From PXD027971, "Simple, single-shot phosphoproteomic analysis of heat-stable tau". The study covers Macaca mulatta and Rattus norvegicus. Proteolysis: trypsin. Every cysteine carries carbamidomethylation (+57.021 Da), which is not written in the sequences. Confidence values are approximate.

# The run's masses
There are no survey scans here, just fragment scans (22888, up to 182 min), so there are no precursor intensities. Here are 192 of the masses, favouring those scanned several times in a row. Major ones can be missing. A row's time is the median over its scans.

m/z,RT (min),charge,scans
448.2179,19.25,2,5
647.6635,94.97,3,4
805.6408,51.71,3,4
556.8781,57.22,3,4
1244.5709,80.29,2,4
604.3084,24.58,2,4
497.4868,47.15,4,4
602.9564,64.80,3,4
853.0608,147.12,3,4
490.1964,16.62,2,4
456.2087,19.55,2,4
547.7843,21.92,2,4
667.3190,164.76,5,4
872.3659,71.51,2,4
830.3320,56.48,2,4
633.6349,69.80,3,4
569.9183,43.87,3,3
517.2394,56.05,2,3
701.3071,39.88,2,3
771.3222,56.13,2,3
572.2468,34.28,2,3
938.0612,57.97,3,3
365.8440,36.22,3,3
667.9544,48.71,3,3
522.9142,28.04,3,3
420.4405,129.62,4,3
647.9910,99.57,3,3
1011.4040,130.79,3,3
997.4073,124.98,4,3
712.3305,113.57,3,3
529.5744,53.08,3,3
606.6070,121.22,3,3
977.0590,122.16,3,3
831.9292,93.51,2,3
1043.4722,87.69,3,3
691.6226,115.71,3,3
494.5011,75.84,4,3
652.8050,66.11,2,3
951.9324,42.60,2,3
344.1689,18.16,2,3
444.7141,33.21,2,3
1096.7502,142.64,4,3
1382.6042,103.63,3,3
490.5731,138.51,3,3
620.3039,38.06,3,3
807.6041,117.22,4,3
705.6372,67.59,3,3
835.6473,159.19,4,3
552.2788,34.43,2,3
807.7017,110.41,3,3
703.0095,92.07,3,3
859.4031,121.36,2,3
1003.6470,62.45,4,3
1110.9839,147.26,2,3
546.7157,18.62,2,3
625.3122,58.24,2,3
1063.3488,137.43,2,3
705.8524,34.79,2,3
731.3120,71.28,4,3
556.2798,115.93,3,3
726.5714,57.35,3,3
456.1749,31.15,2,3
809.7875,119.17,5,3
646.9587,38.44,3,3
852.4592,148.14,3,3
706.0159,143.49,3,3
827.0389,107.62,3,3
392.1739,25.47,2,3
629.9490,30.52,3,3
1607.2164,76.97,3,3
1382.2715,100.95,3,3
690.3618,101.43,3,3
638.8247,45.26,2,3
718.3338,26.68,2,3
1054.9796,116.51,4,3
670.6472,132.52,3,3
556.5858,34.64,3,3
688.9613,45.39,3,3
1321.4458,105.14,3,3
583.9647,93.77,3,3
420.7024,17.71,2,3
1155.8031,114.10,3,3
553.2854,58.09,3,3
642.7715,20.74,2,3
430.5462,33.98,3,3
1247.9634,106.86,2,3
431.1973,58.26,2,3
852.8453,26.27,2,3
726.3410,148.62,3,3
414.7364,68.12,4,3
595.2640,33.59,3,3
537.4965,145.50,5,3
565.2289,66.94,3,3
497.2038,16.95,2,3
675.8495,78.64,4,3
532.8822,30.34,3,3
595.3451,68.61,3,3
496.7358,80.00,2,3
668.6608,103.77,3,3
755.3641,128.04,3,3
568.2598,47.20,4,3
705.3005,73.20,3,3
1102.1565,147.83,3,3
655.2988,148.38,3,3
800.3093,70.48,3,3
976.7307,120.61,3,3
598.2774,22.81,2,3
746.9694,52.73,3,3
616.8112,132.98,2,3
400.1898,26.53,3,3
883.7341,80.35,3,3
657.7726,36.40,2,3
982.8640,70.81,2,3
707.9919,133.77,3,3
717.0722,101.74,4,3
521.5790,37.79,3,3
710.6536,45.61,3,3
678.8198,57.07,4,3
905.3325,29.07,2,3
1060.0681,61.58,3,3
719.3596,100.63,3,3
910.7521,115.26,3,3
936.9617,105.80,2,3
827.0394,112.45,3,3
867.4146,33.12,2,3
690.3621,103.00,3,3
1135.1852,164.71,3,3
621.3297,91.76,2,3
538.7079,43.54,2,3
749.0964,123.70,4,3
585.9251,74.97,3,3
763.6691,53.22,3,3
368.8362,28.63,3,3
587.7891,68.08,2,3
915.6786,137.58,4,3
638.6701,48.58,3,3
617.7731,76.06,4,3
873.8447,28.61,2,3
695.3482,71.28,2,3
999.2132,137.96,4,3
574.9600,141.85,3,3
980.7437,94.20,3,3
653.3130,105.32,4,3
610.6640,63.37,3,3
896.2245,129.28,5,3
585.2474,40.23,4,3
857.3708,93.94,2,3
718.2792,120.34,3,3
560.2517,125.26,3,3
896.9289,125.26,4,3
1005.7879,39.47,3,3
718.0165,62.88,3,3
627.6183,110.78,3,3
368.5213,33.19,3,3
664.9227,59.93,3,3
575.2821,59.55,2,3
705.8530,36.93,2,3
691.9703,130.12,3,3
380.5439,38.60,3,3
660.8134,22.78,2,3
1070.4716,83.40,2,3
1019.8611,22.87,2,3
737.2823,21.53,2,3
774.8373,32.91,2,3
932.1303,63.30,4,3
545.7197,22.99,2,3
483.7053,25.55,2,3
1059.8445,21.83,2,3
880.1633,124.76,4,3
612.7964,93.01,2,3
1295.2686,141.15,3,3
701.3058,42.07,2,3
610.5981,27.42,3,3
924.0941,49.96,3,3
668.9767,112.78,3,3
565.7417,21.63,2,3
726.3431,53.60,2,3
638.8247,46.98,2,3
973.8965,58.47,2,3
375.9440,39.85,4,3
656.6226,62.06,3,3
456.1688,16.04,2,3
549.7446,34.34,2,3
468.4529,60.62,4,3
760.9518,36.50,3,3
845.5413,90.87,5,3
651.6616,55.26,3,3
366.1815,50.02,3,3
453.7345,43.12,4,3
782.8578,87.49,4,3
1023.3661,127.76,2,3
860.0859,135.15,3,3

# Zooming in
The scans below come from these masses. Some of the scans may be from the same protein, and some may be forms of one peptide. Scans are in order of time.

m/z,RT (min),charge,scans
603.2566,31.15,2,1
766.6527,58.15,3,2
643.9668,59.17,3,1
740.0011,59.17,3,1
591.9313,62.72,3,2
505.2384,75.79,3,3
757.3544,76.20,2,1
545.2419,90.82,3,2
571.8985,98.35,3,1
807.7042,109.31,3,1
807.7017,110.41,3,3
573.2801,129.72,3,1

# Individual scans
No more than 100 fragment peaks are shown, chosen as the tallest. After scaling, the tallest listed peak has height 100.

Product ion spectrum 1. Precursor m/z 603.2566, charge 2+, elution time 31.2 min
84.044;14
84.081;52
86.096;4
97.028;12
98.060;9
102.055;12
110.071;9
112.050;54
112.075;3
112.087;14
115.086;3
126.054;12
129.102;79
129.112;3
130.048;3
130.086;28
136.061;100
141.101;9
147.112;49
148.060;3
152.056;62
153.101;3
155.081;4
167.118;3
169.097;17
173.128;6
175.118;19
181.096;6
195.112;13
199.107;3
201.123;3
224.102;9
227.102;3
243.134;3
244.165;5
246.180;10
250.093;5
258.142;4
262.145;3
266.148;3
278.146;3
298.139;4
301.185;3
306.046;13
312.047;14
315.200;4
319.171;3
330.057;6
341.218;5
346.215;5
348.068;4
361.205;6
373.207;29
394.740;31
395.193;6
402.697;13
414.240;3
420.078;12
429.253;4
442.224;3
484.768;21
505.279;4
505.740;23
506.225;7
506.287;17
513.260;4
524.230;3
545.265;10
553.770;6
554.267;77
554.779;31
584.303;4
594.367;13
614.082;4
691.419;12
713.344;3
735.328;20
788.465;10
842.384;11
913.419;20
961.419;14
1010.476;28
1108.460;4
Peaks accounted for: [(147.112, "y1"), (244.165, "y2"), (373.207, "y3"), (227.102, "b2"), (298.139, "b3"), (524.230, "b5"), (129.102, "y1-H2O"), (130.086, "y1-NH3"), (442.224, "y4-H3PO4"), (513.260, "y5-H3PO4"), (584.303, "y6-H3PO4"), (506.225, "b5-H2O"), (735.328, "b8-H3PO4"), (961.419, "b10-H3PO4"), (102.055, "a1"), (199.107, "a2"), (554.267, "parent-H3PO4^2+"), (395.193, "int(PAEP)"), (84.044, "imm E-H2O"), (84.081, "imm K-NH3")]
Rank 1: EPAEPAAS[Phospho]EPK - 80%; else PEAEPAAS[Phospho]EPK - 10%; else EPAPEAAS[Phospho]EPK - 10%
The order of two neighbouring residues is in doubt.
From: PDZ and LIM domain protein 4 (Pdlim4, P36202, Rattus norvegicus), if the peptide is right

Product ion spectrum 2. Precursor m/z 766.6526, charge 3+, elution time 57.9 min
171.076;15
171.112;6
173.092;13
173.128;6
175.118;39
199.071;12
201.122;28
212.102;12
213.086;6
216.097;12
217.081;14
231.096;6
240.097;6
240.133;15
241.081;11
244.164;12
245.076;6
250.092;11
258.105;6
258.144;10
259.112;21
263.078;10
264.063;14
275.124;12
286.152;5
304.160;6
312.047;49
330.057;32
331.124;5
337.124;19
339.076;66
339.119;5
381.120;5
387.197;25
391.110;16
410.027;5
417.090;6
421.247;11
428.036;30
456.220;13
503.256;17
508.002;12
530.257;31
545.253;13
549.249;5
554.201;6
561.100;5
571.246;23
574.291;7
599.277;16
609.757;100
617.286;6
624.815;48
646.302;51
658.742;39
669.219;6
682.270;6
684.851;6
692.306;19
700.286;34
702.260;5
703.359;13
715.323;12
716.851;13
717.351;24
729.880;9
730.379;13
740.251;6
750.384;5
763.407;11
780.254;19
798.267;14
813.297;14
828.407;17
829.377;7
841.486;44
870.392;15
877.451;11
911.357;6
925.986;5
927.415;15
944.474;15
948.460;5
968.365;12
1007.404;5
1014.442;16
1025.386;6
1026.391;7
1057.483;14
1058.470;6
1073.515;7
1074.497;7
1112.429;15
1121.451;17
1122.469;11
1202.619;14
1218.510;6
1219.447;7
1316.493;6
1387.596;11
Peaks accounted for: [(175.118, "y1"), (387.197, "y3"), (554.201, "y4"), (669.219, "y5"), (798.267, "y6"), (911.357, "y7"), (968.365, "y8"), (1025.386, "y9"), (1112.429, "y10"), (1057.483, "b10"), (1387.596, "b14"), (456.220, "y4-H3PO4"), (571.246, "y5-H3PO4"), (700.286, "y6-H3PO4"), (780.254, "y6-H2O"), (870.392, "y8-H3PO4"), (927.415, "y9-H3PO4"), (1014.442, "y10-H3PO4"), (201.122, "a2"), (331.124, "int(ESGG)"), (1026.391, "y9 M+1")]
Rank 1: DLKGPSSQEDESGGIEDS[Phospho]PDR - 99%
From: Band 4.1-like protein 1 (Epb41l1, Q9WTP0, Rattus norvegicus)

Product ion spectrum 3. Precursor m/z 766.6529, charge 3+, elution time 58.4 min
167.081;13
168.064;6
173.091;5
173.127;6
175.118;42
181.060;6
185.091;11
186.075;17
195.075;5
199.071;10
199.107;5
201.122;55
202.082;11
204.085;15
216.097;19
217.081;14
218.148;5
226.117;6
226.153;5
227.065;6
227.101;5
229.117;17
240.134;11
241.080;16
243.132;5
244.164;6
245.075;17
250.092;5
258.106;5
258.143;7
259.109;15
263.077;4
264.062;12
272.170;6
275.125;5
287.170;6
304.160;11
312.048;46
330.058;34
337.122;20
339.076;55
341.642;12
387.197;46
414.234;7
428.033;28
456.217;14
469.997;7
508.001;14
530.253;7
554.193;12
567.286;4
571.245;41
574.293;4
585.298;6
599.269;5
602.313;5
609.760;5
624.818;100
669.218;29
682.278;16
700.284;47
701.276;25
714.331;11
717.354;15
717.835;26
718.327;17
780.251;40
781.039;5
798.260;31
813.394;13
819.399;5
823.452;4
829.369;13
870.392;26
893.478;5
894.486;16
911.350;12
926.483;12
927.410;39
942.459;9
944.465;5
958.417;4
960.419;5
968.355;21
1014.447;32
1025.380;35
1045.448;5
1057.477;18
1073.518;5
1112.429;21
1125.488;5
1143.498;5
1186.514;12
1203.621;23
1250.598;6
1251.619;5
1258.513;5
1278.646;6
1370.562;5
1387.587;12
Same precursor as scan 2. Recurring here: scan 2's y3, y4, y5, y6, y7, y8, y9 and y10.
Peaks accounted for: [(175.118, "y1"), (387.197, "y3"), (554.193, "y4"), (669.218, "y5"), (798.260, "y6"), (911.350, "y7"), (968.355, "y8"), (1025.380, "y9"), (1112.429, "y10"), (229.117, "b2"), (414.234, "b4"), (813.394, "b8"), (942.459, "b9"), (1057.477, "b10"), (1186.514, "b11"), (1387.587, "b14"), (456.217, "y4-H3PO4"), (571.245, "y5-H3PO4"), (700.284, "y6-H3PO4"), (780.251, "y6-H2O"), (870.392, "y8-H3PO4"), (927.410, "y9-H3PO4"), (1014.447, "y10-H3PO4"), (1143.498, "y11-H3PO4"), (1258.513, "y12-H3PO4"), (199.107, "b4-NH3^2+"), (1370.562, "b14-NH3"), (201.122, "a2"), (167.081, "int(PS-H2O)"), (185.091, "int(PS)"), (199.071, "int(ES-H2O)"), (202.082, "int(SGG)"), (216.097, "int(SQ)"), (217.081, "int(ES)"), (227.065, "int(ED-H2O)"), (243.132, "int(IE)"), (245.075, "int(ED)"), (258.106, "int(QE)")]
Rank 1: DLKGPSSQEDESGGIEDS[Phospho]PDR - 99%
From: Band 4.1-like protein 1 (Epb41l1, Q9WTP0, Rattus norvegicus)

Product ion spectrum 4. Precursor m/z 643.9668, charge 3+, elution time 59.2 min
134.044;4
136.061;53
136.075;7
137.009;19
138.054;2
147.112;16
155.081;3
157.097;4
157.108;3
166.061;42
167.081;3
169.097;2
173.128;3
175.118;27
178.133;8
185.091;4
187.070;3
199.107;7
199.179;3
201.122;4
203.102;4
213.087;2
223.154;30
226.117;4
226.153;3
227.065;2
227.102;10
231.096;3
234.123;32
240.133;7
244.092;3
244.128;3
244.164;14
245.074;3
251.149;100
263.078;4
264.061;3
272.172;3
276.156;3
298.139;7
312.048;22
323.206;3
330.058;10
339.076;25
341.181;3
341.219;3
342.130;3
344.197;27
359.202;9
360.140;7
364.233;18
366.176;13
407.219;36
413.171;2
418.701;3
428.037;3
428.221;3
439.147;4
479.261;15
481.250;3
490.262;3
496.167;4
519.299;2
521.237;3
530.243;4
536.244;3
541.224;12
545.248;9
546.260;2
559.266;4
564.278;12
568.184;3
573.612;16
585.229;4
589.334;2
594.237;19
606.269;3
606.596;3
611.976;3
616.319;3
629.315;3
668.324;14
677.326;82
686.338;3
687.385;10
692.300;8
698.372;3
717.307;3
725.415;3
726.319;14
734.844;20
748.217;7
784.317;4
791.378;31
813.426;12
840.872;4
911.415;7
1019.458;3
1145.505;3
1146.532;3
Peaks accounted for: [(175.118, "y1"), (519.299, "y4"), (687.385, "y6"), (344.197, "y6^2+"), (911.415, "y8"), (726.319, "y13^2+"), (606.269, "y16^3+"), (251.149, "b2"), (364.233, "b3"), (479.261, "b4"), (240.133, "b4^2+"), (157.108, "y1-H2O"), (813.426, "y8-H3PO4"), (407.219, "y8-H3PO4^2+"), (564.278, "y11-H3PO4^2+"), (677.326, "y13-H3PO4^2+"), (717.307, "y13-H2O^2+"), (734.844, "y14-H3PO4^2+"), (791.378, "y15-H3PO4^2+"), (530.243, "b10-NH3^2+"), (1145.505, "b11-H3PO4"), (223.154, "a2"), (169.097, "int(PA)"), (185.091, "int(DP-CO)"), (199.107, "int(PE-CO)"), (213.087, "int(DP)"), (227.102, "int(PE)"), (244.092, "int(QD)"), (298.139, "int(PEA)"), (342.130, "int(DPE)"), (366.176, "int(HID)"), (541.224, "int(PEAQD)")]
Rank 1: IHIDPEAQDGS[Phospho]PATSRR - 99%
From: PDZ and LIM domain protein 4 (Pdlim4, P36202, Rattus norvegicus)

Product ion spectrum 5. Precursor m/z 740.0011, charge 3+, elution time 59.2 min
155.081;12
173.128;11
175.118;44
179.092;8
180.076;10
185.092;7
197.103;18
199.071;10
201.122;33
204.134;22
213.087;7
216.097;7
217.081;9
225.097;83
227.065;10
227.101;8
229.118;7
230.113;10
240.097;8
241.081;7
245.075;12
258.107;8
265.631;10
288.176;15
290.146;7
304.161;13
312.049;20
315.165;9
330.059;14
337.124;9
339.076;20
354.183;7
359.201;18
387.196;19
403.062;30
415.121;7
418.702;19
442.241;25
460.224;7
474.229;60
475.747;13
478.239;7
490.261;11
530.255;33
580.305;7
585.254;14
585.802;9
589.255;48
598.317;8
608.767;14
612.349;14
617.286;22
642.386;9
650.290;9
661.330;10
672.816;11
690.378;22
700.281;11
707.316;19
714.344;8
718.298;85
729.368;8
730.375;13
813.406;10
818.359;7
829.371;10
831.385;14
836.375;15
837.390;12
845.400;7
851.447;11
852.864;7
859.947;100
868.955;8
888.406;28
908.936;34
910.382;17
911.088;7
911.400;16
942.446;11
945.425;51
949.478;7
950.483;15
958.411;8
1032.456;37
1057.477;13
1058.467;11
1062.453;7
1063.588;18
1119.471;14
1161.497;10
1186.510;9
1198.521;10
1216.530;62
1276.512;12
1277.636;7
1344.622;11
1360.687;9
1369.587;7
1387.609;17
Relative to scan 2, this peptide measures about 79.95 Da lighter. The peaks in common include that scan's b10, b14, y1 and y3. Shifted by that mass: scan 2's y5 to 589.255, y6 to 718.298, y7 to 831.385, y8 to 888.406, y9 to 945.425.
Peaks accounted for: [(175.118, "y1"), (290.146, "y2"), (387.196, "y3"), (474.229, "y4"), (589.255, "y5"), (718.298, "y6"), (831.385, "y7"), (888.406, "y8"), (945.425, "y9"), (1032.456, "y10"), (1161.497, "y11"), (1276.512, "y12"), (229.118, "b2"), (598.317, "b6"), (813.406, "b8"), (942.446, "b9"), (1057.477, "b10"), (1186.510, "b11"), (1387.609, "b14"), (700.281, "y6-H2O"), (580.305, "b6-H2O"), (585.254, "b11-NH3^2+"), (1369.587, "b14-H2O"), (201.122, "a2"), (315.165, "int(SGGI)")]
Rank 1: DLKGPSSQEDESGGIEDSPDR - 90%
From: Band 4.1-like protein 1 (Epb41l1, Q9WTP0, Rattus norvegicus)

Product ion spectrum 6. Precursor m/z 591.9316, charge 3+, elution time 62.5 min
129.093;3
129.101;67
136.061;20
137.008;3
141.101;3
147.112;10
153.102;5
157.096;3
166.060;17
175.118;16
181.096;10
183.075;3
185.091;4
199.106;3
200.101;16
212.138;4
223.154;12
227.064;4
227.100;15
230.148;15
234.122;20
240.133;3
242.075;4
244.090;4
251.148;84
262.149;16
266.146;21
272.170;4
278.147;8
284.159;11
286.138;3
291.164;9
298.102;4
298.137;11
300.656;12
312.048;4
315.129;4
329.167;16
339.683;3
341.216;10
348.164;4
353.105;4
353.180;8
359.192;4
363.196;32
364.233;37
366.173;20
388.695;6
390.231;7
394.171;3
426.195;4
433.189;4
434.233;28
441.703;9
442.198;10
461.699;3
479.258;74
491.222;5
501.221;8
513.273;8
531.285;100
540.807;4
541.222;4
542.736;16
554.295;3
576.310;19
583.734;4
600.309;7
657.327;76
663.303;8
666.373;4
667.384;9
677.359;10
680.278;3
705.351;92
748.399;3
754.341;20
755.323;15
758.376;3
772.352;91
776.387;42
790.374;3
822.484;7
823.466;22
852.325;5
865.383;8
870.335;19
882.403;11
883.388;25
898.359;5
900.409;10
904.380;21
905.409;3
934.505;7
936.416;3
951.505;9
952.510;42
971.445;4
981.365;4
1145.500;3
Against scan 4, the neutral mass is about 156.11 Da lighter. Recurring here: that scan's b2, b3, b4, b4^2+ and y1. Moved by the same mass, divided by the ion's charge: scan 4's y4 to 363.196 (y3 here), y6 to 531.285 (y5 here), y6^2+ to 266.146 (y5^2+ here).
Peaks accounted for: [(175.118, "y1"), (262.149, "y2"), (363.196, "y3"), (434.233, "y4"), (531.285, "y5"), (266.146, "y5^2+"), (870.335, "y8"), (251.148, "b2"), (364.233, "b3"), (479.258, "b4"), (240.133, "b4^2+"), (576.310, "b5"), (705.351, "b6"), (353.180, "b6^2+"), (776.387, "b7"), (388.695, "b7^2+"), (513.273, "y5-H2O"), (600.309, "y6-H3PO4"), (680.278, "y6-H2O"), (300.656, "y6-H3PO4^2+"), (657.327, "y7-H3PO4"), (329.167, "y7-H3PO4^2+"), (772.352, "y8-H3PO4"), (852.325, "y8-H2O"), (900.409, "y9-H3PO4"), (981.365, "y9-NH3"), (971.445, "y10-H3PO4"), (758.376, "b7-H2O"), (223.154, "a2"), (677.359, "a6"), (748.399, "a7"), (199.106, "int(PE-CO)"), (200.101, "int(AQ)"), (227.100, "int(PE)"), (244.090, "int(QD)"), (298.137, "int(PEA)"), (315.129, "int(AQD)"), (366.173, "int(HID)"), (426.195, "int(PEAQ)"), (541.222, "int(PEAQD)")]
Rank 1: IHIDPEAQDGS[Phospho]PATSR - 99%
From: PDZ and LIM domain protein 4 (Pdlim4, P36202, Rattus norvegicus)

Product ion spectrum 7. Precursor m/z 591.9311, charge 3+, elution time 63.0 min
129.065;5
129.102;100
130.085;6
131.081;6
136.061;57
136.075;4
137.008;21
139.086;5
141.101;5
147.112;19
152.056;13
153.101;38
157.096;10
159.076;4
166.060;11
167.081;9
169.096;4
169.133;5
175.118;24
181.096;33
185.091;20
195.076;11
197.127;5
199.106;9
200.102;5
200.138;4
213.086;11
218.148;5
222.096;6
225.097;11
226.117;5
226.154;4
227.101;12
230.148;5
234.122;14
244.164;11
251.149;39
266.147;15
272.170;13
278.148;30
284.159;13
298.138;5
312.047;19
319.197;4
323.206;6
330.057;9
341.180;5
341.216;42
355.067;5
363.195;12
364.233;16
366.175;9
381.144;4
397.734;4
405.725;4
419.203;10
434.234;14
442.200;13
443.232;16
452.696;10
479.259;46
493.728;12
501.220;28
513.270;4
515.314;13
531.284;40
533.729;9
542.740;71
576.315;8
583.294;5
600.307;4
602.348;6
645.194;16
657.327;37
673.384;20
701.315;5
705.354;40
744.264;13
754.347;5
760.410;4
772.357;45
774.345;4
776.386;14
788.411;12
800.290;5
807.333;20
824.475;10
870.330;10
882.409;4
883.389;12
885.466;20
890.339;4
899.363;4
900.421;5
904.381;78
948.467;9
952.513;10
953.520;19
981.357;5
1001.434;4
Same precursor as scan 6. The peaks in common include scan 6's b6, b7, y1, y3, y4, y5, y5^2+ and y8.
Peaks accounted for: [(175.118, "y1"), (363.195, "y3"), (434.234, "y4"), (531.284, "y5"), (266.147, "y5^2+"), (870.330, "y8"), (251.149, "b2"), (364.233, "b3"), (479.259, "b4"), (576.315, "b5"), (705.354, "b6"), (776.386, "b7"), (600.307, "y6-H3PO4"), (657.327, "y7-H3PO4"), (772.357, "y8-H3PO4"), (900.421, "y9-H3PO4"), (981.357, "y9-NH3"), (298.138, "int(PEA)"), (366.175, "int(HID)")]
Rank 1: IHIDPEAQDGS[Phospho]PATSR - 99%
From: PDZ and LIM domain protein 4 (Pdlim4, P36202, Rattus norvegicus)

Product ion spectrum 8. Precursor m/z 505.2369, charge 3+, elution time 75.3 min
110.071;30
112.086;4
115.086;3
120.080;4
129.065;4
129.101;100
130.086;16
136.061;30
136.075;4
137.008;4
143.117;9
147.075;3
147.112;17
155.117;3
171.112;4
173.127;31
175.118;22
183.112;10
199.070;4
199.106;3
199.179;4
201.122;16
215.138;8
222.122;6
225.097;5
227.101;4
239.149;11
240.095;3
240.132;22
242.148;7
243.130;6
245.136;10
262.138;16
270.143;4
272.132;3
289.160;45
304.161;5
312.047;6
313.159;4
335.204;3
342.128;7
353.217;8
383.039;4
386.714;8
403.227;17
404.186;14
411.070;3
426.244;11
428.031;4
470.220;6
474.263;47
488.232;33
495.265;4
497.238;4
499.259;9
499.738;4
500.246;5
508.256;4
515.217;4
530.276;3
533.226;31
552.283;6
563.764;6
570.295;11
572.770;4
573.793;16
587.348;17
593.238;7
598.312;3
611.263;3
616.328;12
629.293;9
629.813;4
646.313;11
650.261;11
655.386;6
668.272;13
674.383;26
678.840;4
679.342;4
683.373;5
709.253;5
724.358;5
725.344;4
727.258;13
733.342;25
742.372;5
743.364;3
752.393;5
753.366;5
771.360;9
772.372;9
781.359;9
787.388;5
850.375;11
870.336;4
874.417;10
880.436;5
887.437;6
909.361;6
Peaks accounted for: [(175.118, "y1"), (289.160, "y2"), (404.186, "y3"), (533.226, "y4"), (646.313, "y5"), (733.342, "y6"), (552.283, "y10^2+"), (668.272, "b6"), (781.359, "b7"), (272.132, "y2-NH3"), (515.217, "y4-H2O"), (313.159, "b3-H3PO4"), (426.244, "b4-H3PO4"), (593.238, "b5-H2O"), (570.295, "b6-H3PO4"), (650.261, "b6-H2O"), (683.373, "b7-H3PO4"), (850.375, "b8-H2O"), (753.366, "a7"), (112.086, "imm R-NH3")]
Rank 1: RSS[Phospho]ISGISLEDNR - 55%; else RS[Phospho]SISGISLEDNR - 40%
These differ only in where the modification sits.
From: PDZ and LIM domain protein 4 (Pdlim4, P36202, Rattus norvegicus)

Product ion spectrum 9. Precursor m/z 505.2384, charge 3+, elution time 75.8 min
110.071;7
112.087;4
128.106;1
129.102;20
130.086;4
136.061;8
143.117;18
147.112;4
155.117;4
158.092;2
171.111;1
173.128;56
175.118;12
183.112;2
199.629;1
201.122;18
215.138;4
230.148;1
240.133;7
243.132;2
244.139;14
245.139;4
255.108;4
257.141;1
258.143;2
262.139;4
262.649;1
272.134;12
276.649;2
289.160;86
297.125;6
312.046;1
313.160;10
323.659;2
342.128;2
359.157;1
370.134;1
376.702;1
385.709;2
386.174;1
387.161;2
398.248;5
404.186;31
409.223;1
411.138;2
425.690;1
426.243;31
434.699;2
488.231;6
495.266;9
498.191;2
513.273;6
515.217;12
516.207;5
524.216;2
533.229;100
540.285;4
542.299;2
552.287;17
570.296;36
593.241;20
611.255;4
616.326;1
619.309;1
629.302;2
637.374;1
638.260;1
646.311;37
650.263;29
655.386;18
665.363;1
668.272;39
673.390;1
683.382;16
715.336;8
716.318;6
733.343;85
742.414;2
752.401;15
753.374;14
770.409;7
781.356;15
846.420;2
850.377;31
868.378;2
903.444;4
Peaks accounted for: [(175.118, "y1"), (289.160, "y2"), (404.186, "y3"), (533.229, "y4"), (646.311, "y5"), (323.659, "y5^2+"), (733.343, "y6"), (846.420, "y7"), (903.444, "y8"), (552.287, "y10^2+"), (244.139, "b2"), (411.138, "b3"), (524.216, "b4"), (611.255, "b5"), (668.272, "b6"), (781.356, "b7"), (868.378, "b8"), (434.699, "b8^2+"), (158.092, "y1-NH3"), (272.134, "y2-NH3"), (386.174, "y3-H2O"), (387.161, "y3-NH3"), (515.217, "y4-H2O"), (516.207, "y4-NH3"), (715.336, "y6-H2O"), (716.318, "y6-NH3"), (313.160, "b3-H3PO4"), (426.243, "b4-H3PO4"), (513.273, "b5-H3PO4"), (593.241, "b5-H2O"), (257.141, "b5-H3PO4^2+"), (297.125, "b5-H2O^2+"), (570.296, "b6-H3PO4"), (650.263, "b6-H2O"), (683.382, "b7-H3PO4"), (770.409, "b8-H3PO4"), (850.377, "b8-H2O"), (385.709, "b8-H3PO4^2+"), (425.690, "b8-H2O^2+"), (143.117, "int(GI-CO)"), (171.111, "int(GI)"), (173.128, "int(IS-CO)"), (183.112, "int(IS-H2O)"), (201.122, "int(IS)"), (215.138, "int(LE-CO)"), (240.133, "int(ISG-H2O)"), (243.132, "int(LE)"), (258.143, "int(ISG)"), (112.087, "imm R-NH3")]
Rank 1: RSS[Phospho]ISGISLEDNR - 80%; else RS[Phospho]SISGISLEDNR - 20%
These differ only in where the modification sits.
From: PDZ and LIM domain protein 4 (Pdlim4, P36202, Rattus norvegicus)

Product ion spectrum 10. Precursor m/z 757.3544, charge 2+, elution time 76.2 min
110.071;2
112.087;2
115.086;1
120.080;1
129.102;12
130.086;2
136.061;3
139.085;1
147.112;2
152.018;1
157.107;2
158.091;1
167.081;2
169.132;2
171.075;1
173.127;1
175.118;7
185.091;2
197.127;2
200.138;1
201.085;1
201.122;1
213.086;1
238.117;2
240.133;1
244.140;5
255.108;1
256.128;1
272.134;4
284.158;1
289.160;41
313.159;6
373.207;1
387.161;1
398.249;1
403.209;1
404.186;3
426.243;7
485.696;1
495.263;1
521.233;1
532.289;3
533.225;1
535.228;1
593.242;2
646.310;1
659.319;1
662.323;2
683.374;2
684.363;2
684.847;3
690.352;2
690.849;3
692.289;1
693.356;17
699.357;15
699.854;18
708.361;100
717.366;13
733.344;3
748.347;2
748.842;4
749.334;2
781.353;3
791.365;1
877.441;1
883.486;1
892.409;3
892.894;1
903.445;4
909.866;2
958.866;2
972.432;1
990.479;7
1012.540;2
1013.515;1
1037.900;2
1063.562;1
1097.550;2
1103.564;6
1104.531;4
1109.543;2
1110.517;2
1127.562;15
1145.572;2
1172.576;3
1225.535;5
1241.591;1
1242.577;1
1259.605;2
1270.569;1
Peaks accounted for: [(175.118, "y1"), (289.160, "y2"), (404.186, "y3"), (533.225, "y4"), (646.310, "y5"), (733.344, "y6"), (903.445, "y8"), (990.479, "y9"), (1103.564, "y10"), (1270.569, "y11"), (244.140, "b2"), (781.353, "b7"), (1110.517, "b10"), (1225.535, "b11"), (157.107, "y1-H2O"), (158.091, "y1-NH3"), (272.134, "y2-NH3"), (387.161, "y3-NH3"), (1172.576, "y11-H3PO4"), (1259.605, "y12-H3PO4"), (313.159, "b3-H3PO4"), (426.243, "b4-H3PO4"), (593.242, "b5-H2O"), (683.374, "b7-H3PO4"), (883.486, "b9-H3PO4"), (1012.540, "b10-H3PO4"), (1127.562, "b11-H3PO4"), (1241.591, "b12-H3PO4"), (708.361, "parent-H3PO4^2+"), (748.347, "parent-H2O^2+"), (748.842, "parent-NH3^2+"), (173.127, "int(IS-CO)"), (201.122, "int(IS)"), (112.087, "imm R-NH3")]
Rank 1: RSS[Phospho]ISGISLEDNR - 98%
From: PDZ and LIM domain protein 4 (Pdlim4, P36202, Rattus norvegicus)

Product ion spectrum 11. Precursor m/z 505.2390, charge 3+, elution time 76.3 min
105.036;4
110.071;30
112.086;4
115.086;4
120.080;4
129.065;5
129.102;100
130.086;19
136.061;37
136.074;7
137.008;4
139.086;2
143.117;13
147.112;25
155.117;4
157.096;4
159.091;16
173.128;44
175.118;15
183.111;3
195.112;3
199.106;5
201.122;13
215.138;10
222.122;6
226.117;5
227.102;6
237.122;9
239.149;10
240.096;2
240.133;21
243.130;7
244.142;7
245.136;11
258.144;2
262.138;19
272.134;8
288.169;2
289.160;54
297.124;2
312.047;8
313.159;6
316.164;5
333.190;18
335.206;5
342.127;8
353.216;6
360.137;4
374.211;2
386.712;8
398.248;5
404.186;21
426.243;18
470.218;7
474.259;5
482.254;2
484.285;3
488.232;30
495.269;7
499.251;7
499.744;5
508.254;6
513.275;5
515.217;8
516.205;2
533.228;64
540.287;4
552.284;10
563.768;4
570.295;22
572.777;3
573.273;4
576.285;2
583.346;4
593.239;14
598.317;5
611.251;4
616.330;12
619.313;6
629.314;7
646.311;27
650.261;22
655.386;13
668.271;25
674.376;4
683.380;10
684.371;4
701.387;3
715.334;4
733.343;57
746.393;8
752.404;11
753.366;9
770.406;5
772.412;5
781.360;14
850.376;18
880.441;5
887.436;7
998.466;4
The same neutral mass as scan 10, at another charge and at about the same time. Shared peaks include that scan's b2, b7, y1, y2, y3, y4, y5 and y6.
Peaks accounted for: [(175.118, "y1"), (289.160, "y2"), (404.186, "y3"), (533.228, "y4"), (646.311, "y5"), (733.343, "y6"), (552.284, "y10^2+"), (244.142, "b2"), (611.251, "b5"), (668.271, "b6"), (781.360, "b7"), (272.134, "y2-NH3"), (515.217, "y4-H2O"), (516.205, "y4-NH3"), (715.334, "y6-H2O"), (313.159, "b3-H3PO4"), (426.243, "b4-H3PO4"), (513.275, "b5-H3PO4"), (593.239, "b5-H2O"), (297.124, "b5-H2O^2+"), (570.295, "b6-H3PO4"), (650.261, "b6-H2O"), (683.380, "b7-H3PO4"), (770.406, "b8-H3PO4"), (850.376, "b8-H2O"), (240.133, "int(ISG-H2O)"), (258.144, "int(ISG)"), (112.086, "imm R-NH3")]
Rank 1: RSS[Phospho]ISGISLEDNR - 80%; else RS[Phospho]SISGISLEDNR - 15%
These differ only in where the modification sits.
From: PDZ and LIM domain protein 4 (Pdlim4, P36202, Rattus norvegicus)

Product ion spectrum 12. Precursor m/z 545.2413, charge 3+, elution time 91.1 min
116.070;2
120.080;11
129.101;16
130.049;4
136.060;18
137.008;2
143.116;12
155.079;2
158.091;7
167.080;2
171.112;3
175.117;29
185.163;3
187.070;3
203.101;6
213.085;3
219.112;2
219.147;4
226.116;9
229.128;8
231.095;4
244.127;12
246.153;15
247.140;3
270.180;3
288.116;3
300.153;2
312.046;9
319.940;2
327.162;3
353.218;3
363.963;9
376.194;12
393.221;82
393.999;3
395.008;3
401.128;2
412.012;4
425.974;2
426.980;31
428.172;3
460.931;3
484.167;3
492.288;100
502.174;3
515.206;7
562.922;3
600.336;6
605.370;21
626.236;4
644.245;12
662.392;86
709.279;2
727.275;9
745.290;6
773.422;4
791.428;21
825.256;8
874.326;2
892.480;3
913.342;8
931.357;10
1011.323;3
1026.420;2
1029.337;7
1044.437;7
Peaks accounted for: [(175.117, "y1"), (246.153, "y2"), (393.221, "y3"), (492.288, "y4"), (605.370, "y5"), (662.392, "y6"), (791.428, "y7"), (892.480, "y8"), (244.127, "b2"), (1029.337, "b9"), (158.091, "y1-NH3"), (229.128, "y2-NH3"), (376.194, "y3-NH3"), (773.422, "y7-H2O"), (226.116, "b2-H2O"), (428.172, "b4-H3PO4"), (515.206, "b5-H3PO4"), (644.245, "b6-H3PO4"), (745.290, "b7-H3PO4"), (825.256, "b7-H2O"), (874.326, "b8-H3PO4"), (931.357, "b9-H3PO4"), (1011.323, "b9-H2O"), (1044.437, "b10-H3PO4"), (143.116, "int(GL-CO)"), (171.112, "int(GL)"), (187.070, "int(EG)"), (203.101, "int(ET-CO)"), (213.085, "int(ET-H2O)"), (219.112, "int(FA)"), (219.147, "int(VF-CO)"), (231.095, "int(ET)"), (247.140, "int(VF)"), (270.180, "int(GLV)"), (288.116, "int(TEG)"), (300.153, "int(EGL)"), (120.080, "imm F")]
Rank 1: DKS[Phospho]DSETEGLVFAR - 50%; else DKSDS[Phospho]ETEGLVFAR - 45%
These differ only in where the modification sits.
From: Band 4.1-like protein 1 (Epb41l1, Q9WTP0, Rattus norvegicus)

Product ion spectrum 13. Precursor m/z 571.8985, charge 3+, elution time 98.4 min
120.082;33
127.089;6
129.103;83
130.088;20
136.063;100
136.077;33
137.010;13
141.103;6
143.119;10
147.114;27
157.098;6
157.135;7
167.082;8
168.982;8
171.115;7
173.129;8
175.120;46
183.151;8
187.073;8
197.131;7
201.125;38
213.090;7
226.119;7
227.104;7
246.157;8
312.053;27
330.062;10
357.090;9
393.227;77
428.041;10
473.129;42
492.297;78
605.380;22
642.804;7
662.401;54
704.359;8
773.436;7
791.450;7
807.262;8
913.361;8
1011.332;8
Peaks accounted for: [(175.120, "y1"), (246.157, "y2"), (393.227, "y3"), (492.297, "y4"), (605.380, "y5"), (662.401, "y6"), (791.450, "y7"), (773.436, "y7-H2O"), (226.119, "b2-H2O"), (227.104, "b2-NH3"), (1011.332, "b9-H3PO4"), (120.082, "imm F")]
Rank 1: DKS[Phospho]DS[Phospho]ETEGLVFAR - 50%; else DKSDS[Phospho]ET[Phospho]EGLVFAR - 25%; else DKS[Phospho]DSET[Phospho]EGLVFAR - 20%
These differ only in where the modification sits.
From: Band 4.1-like protein 1 (Epb41l1, Q9WTP0, Rattus norvegicus)

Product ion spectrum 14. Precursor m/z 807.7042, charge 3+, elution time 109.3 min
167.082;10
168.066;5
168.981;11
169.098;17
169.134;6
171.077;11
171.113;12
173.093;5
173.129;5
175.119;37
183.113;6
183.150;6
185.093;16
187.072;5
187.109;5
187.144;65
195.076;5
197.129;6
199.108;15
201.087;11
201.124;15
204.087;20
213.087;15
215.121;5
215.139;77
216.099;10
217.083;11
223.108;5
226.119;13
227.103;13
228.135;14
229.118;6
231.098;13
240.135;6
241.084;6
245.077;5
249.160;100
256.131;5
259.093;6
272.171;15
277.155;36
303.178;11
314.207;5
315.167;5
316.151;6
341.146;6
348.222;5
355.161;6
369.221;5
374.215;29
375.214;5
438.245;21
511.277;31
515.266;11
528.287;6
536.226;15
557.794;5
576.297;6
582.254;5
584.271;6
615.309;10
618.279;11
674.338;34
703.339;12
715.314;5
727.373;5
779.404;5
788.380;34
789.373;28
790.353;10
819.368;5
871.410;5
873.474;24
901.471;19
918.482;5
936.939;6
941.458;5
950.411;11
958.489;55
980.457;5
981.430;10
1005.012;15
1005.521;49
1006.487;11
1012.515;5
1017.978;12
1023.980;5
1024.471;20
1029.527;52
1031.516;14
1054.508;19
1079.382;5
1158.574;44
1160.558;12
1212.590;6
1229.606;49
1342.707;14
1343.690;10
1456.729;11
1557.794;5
Peaks accounted for: [(175.119, "y1"), (303.178, "y2"), (374.215, "y3"), (171.113, "b2"), (228.135, "b3"), (1342.707, "b13"), (981.430, "y8-H3PO4"), (980.457, "y16-H2O^2+")]
Rank 1: GLGTDEESILTLLTS[Phospho]RS[Phospho]NAQR - 20%; else GLGTDEES[Phospho]ILTLLTSRS[Phospho]NAQR - 10%; else GLGTDEES[Phospho]ILTLLTS[Phospho]RSNAQR - 10%; else GLGTDEESILTLLT[Phospho]S[Phospho]RSNAQR - 5%
These differ only in where the modification sits.
From: Annexin (ANXA5, A0A1D5Q264, Macaca mulatta), if the peptide is right

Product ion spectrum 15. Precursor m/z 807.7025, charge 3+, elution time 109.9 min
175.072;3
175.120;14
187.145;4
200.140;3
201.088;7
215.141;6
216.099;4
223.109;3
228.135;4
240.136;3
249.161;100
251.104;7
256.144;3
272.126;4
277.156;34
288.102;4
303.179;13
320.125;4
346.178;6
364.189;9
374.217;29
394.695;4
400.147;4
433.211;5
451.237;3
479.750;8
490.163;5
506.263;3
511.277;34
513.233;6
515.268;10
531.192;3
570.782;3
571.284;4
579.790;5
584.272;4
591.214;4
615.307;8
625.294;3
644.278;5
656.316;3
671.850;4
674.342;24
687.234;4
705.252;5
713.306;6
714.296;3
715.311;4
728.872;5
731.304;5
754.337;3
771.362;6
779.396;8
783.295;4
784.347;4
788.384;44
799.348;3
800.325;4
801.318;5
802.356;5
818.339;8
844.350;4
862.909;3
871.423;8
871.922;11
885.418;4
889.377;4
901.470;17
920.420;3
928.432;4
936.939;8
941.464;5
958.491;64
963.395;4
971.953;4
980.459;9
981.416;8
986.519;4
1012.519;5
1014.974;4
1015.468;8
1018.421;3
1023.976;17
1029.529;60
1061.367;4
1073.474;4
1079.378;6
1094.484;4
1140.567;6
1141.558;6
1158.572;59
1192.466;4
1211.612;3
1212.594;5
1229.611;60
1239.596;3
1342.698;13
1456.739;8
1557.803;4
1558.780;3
Peaks accounted for: [(175.120, "y1"), (303.179, "y2"), (374.217, "y3"), (228.135, "b3"), (901.470, "y8-H3PO4"), (981.416, "y8-H2O"), (451.237, "y8-H3PO4^2+"), (1211.612, "b12-H3PO4"), (200.140, "a3")]
Rank 1: GLGT[Phospho]DEESILTLLTS[Phospho]RSNAQR - 15%; else GLGT[Phospho]DEESILTLLTSRS[Phospho]NAQR - 15%; else GLGTDEES[Phospho]ILTLLTS[Phospho]RSNAQR - 10%; else GLGT[Phospho]DEESILTLLT[Phospho]SRSNAQR - 10%
These differ only in where the modification sits.
From: Annexin (ANXA5, A0A1D5Q264, Macaca mulatta), if the peptide is right

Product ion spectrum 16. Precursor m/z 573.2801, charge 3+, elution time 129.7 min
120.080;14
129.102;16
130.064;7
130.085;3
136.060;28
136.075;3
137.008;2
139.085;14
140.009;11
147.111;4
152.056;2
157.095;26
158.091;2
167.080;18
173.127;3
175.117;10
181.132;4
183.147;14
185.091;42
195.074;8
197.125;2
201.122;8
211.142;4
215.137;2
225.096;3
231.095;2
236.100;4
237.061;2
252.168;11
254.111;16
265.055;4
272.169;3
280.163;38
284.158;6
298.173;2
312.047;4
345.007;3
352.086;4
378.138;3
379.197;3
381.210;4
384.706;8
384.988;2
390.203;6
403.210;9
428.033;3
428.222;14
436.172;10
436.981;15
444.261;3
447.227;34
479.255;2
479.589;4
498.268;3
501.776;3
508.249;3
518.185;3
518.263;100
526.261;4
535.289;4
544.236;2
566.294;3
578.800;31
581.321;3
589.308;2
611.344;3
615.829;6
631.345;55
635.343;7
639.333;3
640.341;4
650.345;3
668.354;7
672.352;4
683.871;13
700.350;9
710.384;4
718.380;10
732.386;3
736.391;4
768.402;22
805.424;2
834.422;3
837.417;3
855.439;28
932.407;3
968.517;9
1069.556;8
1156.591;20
Peaks accounted for: [(175.117, "y1"), (390.203, "y4"), (447.227, "y5"), (518.263, "y6"), (631.345, "y7"), (768.402, "y8"), (384.706, "y8^2+"), (855.439, "y9"), (428.222, "y9^2+"), (968.517, "y10"), (1069.556, "y11"), (535.289, "y11^2+"), (1156.591, "y12"), (578.800, "y12^2+"), (635.343, "y13^2+"), (683.871, "y14^2+"), (185.091, "b2"), (352.086, "b3"), (544.236, "b10^2+"), (158.091, "y1-NH3"), (837.417, "y9-H2O"), (718.380, "y15-H3PO4^2+"), (167.080, "b2-H2O"), (254.111, "b3-H3PO4"), (932.407, "b9-H2O"), (615.829, "b13-H3PO4^2+"), (157.095, "a2"), (173.127, "int(IS-CO)"), (183.147, "int(PI-CO)"), (197.125, "int(TL-H2O)"), (201.122, "int(IS)"), (211.142, "int(PI)"), (215.137, "int(TL)"), (225.096, "int(SH)"), (237.061, "int(PS[Phospho]-CO)"), (265.055, "int(PS[Phospho])"), (280.163, "int(PIS-H2O)"), (298.173, "int(PIS)"), (378.138, "int(S[Phospho]PI)")]
Rank 1: SPS[Phospho]PISTLSHLAGSAGR - 75%; else S[Phospho]PSPISTLSHLAGSAGR - 25%
These differ only in where the modification sits.
From: Metabotropic glutamate receptor 5 (Grm5, P31424, Rattus norvegicus)

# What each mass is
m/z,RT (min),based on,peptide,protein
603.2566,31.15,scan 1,EPAEPAAS[Phospho]EPK (uncertain),"Pdlim4, if the peptide is right"
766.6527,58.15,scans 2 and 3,DLKGPSSQEDESGGIEDS[Phospho]PDR,Epb41l1
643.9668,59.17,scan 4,IHIDPEAQDGS[Phospho]PATSRR,Pdlim4
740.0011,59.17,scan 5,DLKGPSSQEDESGGIEDSPDR,Epb41l1
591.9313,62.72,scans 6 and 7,IHIDPEAQDGS[Phospho]PATSR,Pdlim4
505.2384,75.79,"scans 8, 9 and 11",RSS[Phospho]ISGISLEDNR (site uncertain),Pdlim4
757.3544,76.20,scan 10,RSS[Phospho]ISGISLEDNR,Pdlim4
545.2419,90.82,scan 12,DKS[Phospho]DSETEGLVFAR (site uncertain),Epb41l1
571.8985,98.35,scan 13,DKS[Phospho]DS[Phospho]ETEGLVFAR (site uncertain),Epb41l1
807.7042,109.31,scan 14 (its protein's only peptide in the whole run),GLGTDEESILTLLTS[Phospho]RS[Phospho]NAQR (only a guess),"ANXA5, if the peptide is right (rests on one peptide)"
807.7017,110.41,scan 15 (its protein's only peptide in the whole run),GLGT[Phospho]DEESILTLLTS[Phospho]RSNAQR (only a guess),"ANXA5, if the peptide is right (rests on one peptide)"
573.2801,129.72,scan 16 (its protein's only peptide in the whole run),SPS[Phospho]PISTLSHLAGSAGR (site uncertain),Grm5 (rests on one peptide)

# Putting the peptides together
- Scans 2, 3, 5, 12 and 13: 2 peptides of Band 4.1-like protein 1 (Epb41l1, Q9WTP0, Rattus norvegicus). These scans cover residues 646-680 of its 879 residues.
- Scans 4, 6, 7, 8, 9, 10 and 11: 3 peptides of PDZ and LIM domain protein 4 (Pdlim4, P36202, Rattus norvegicus). These scans cover residues 101-129 of its 330 residues. Scan 1 may belong here too.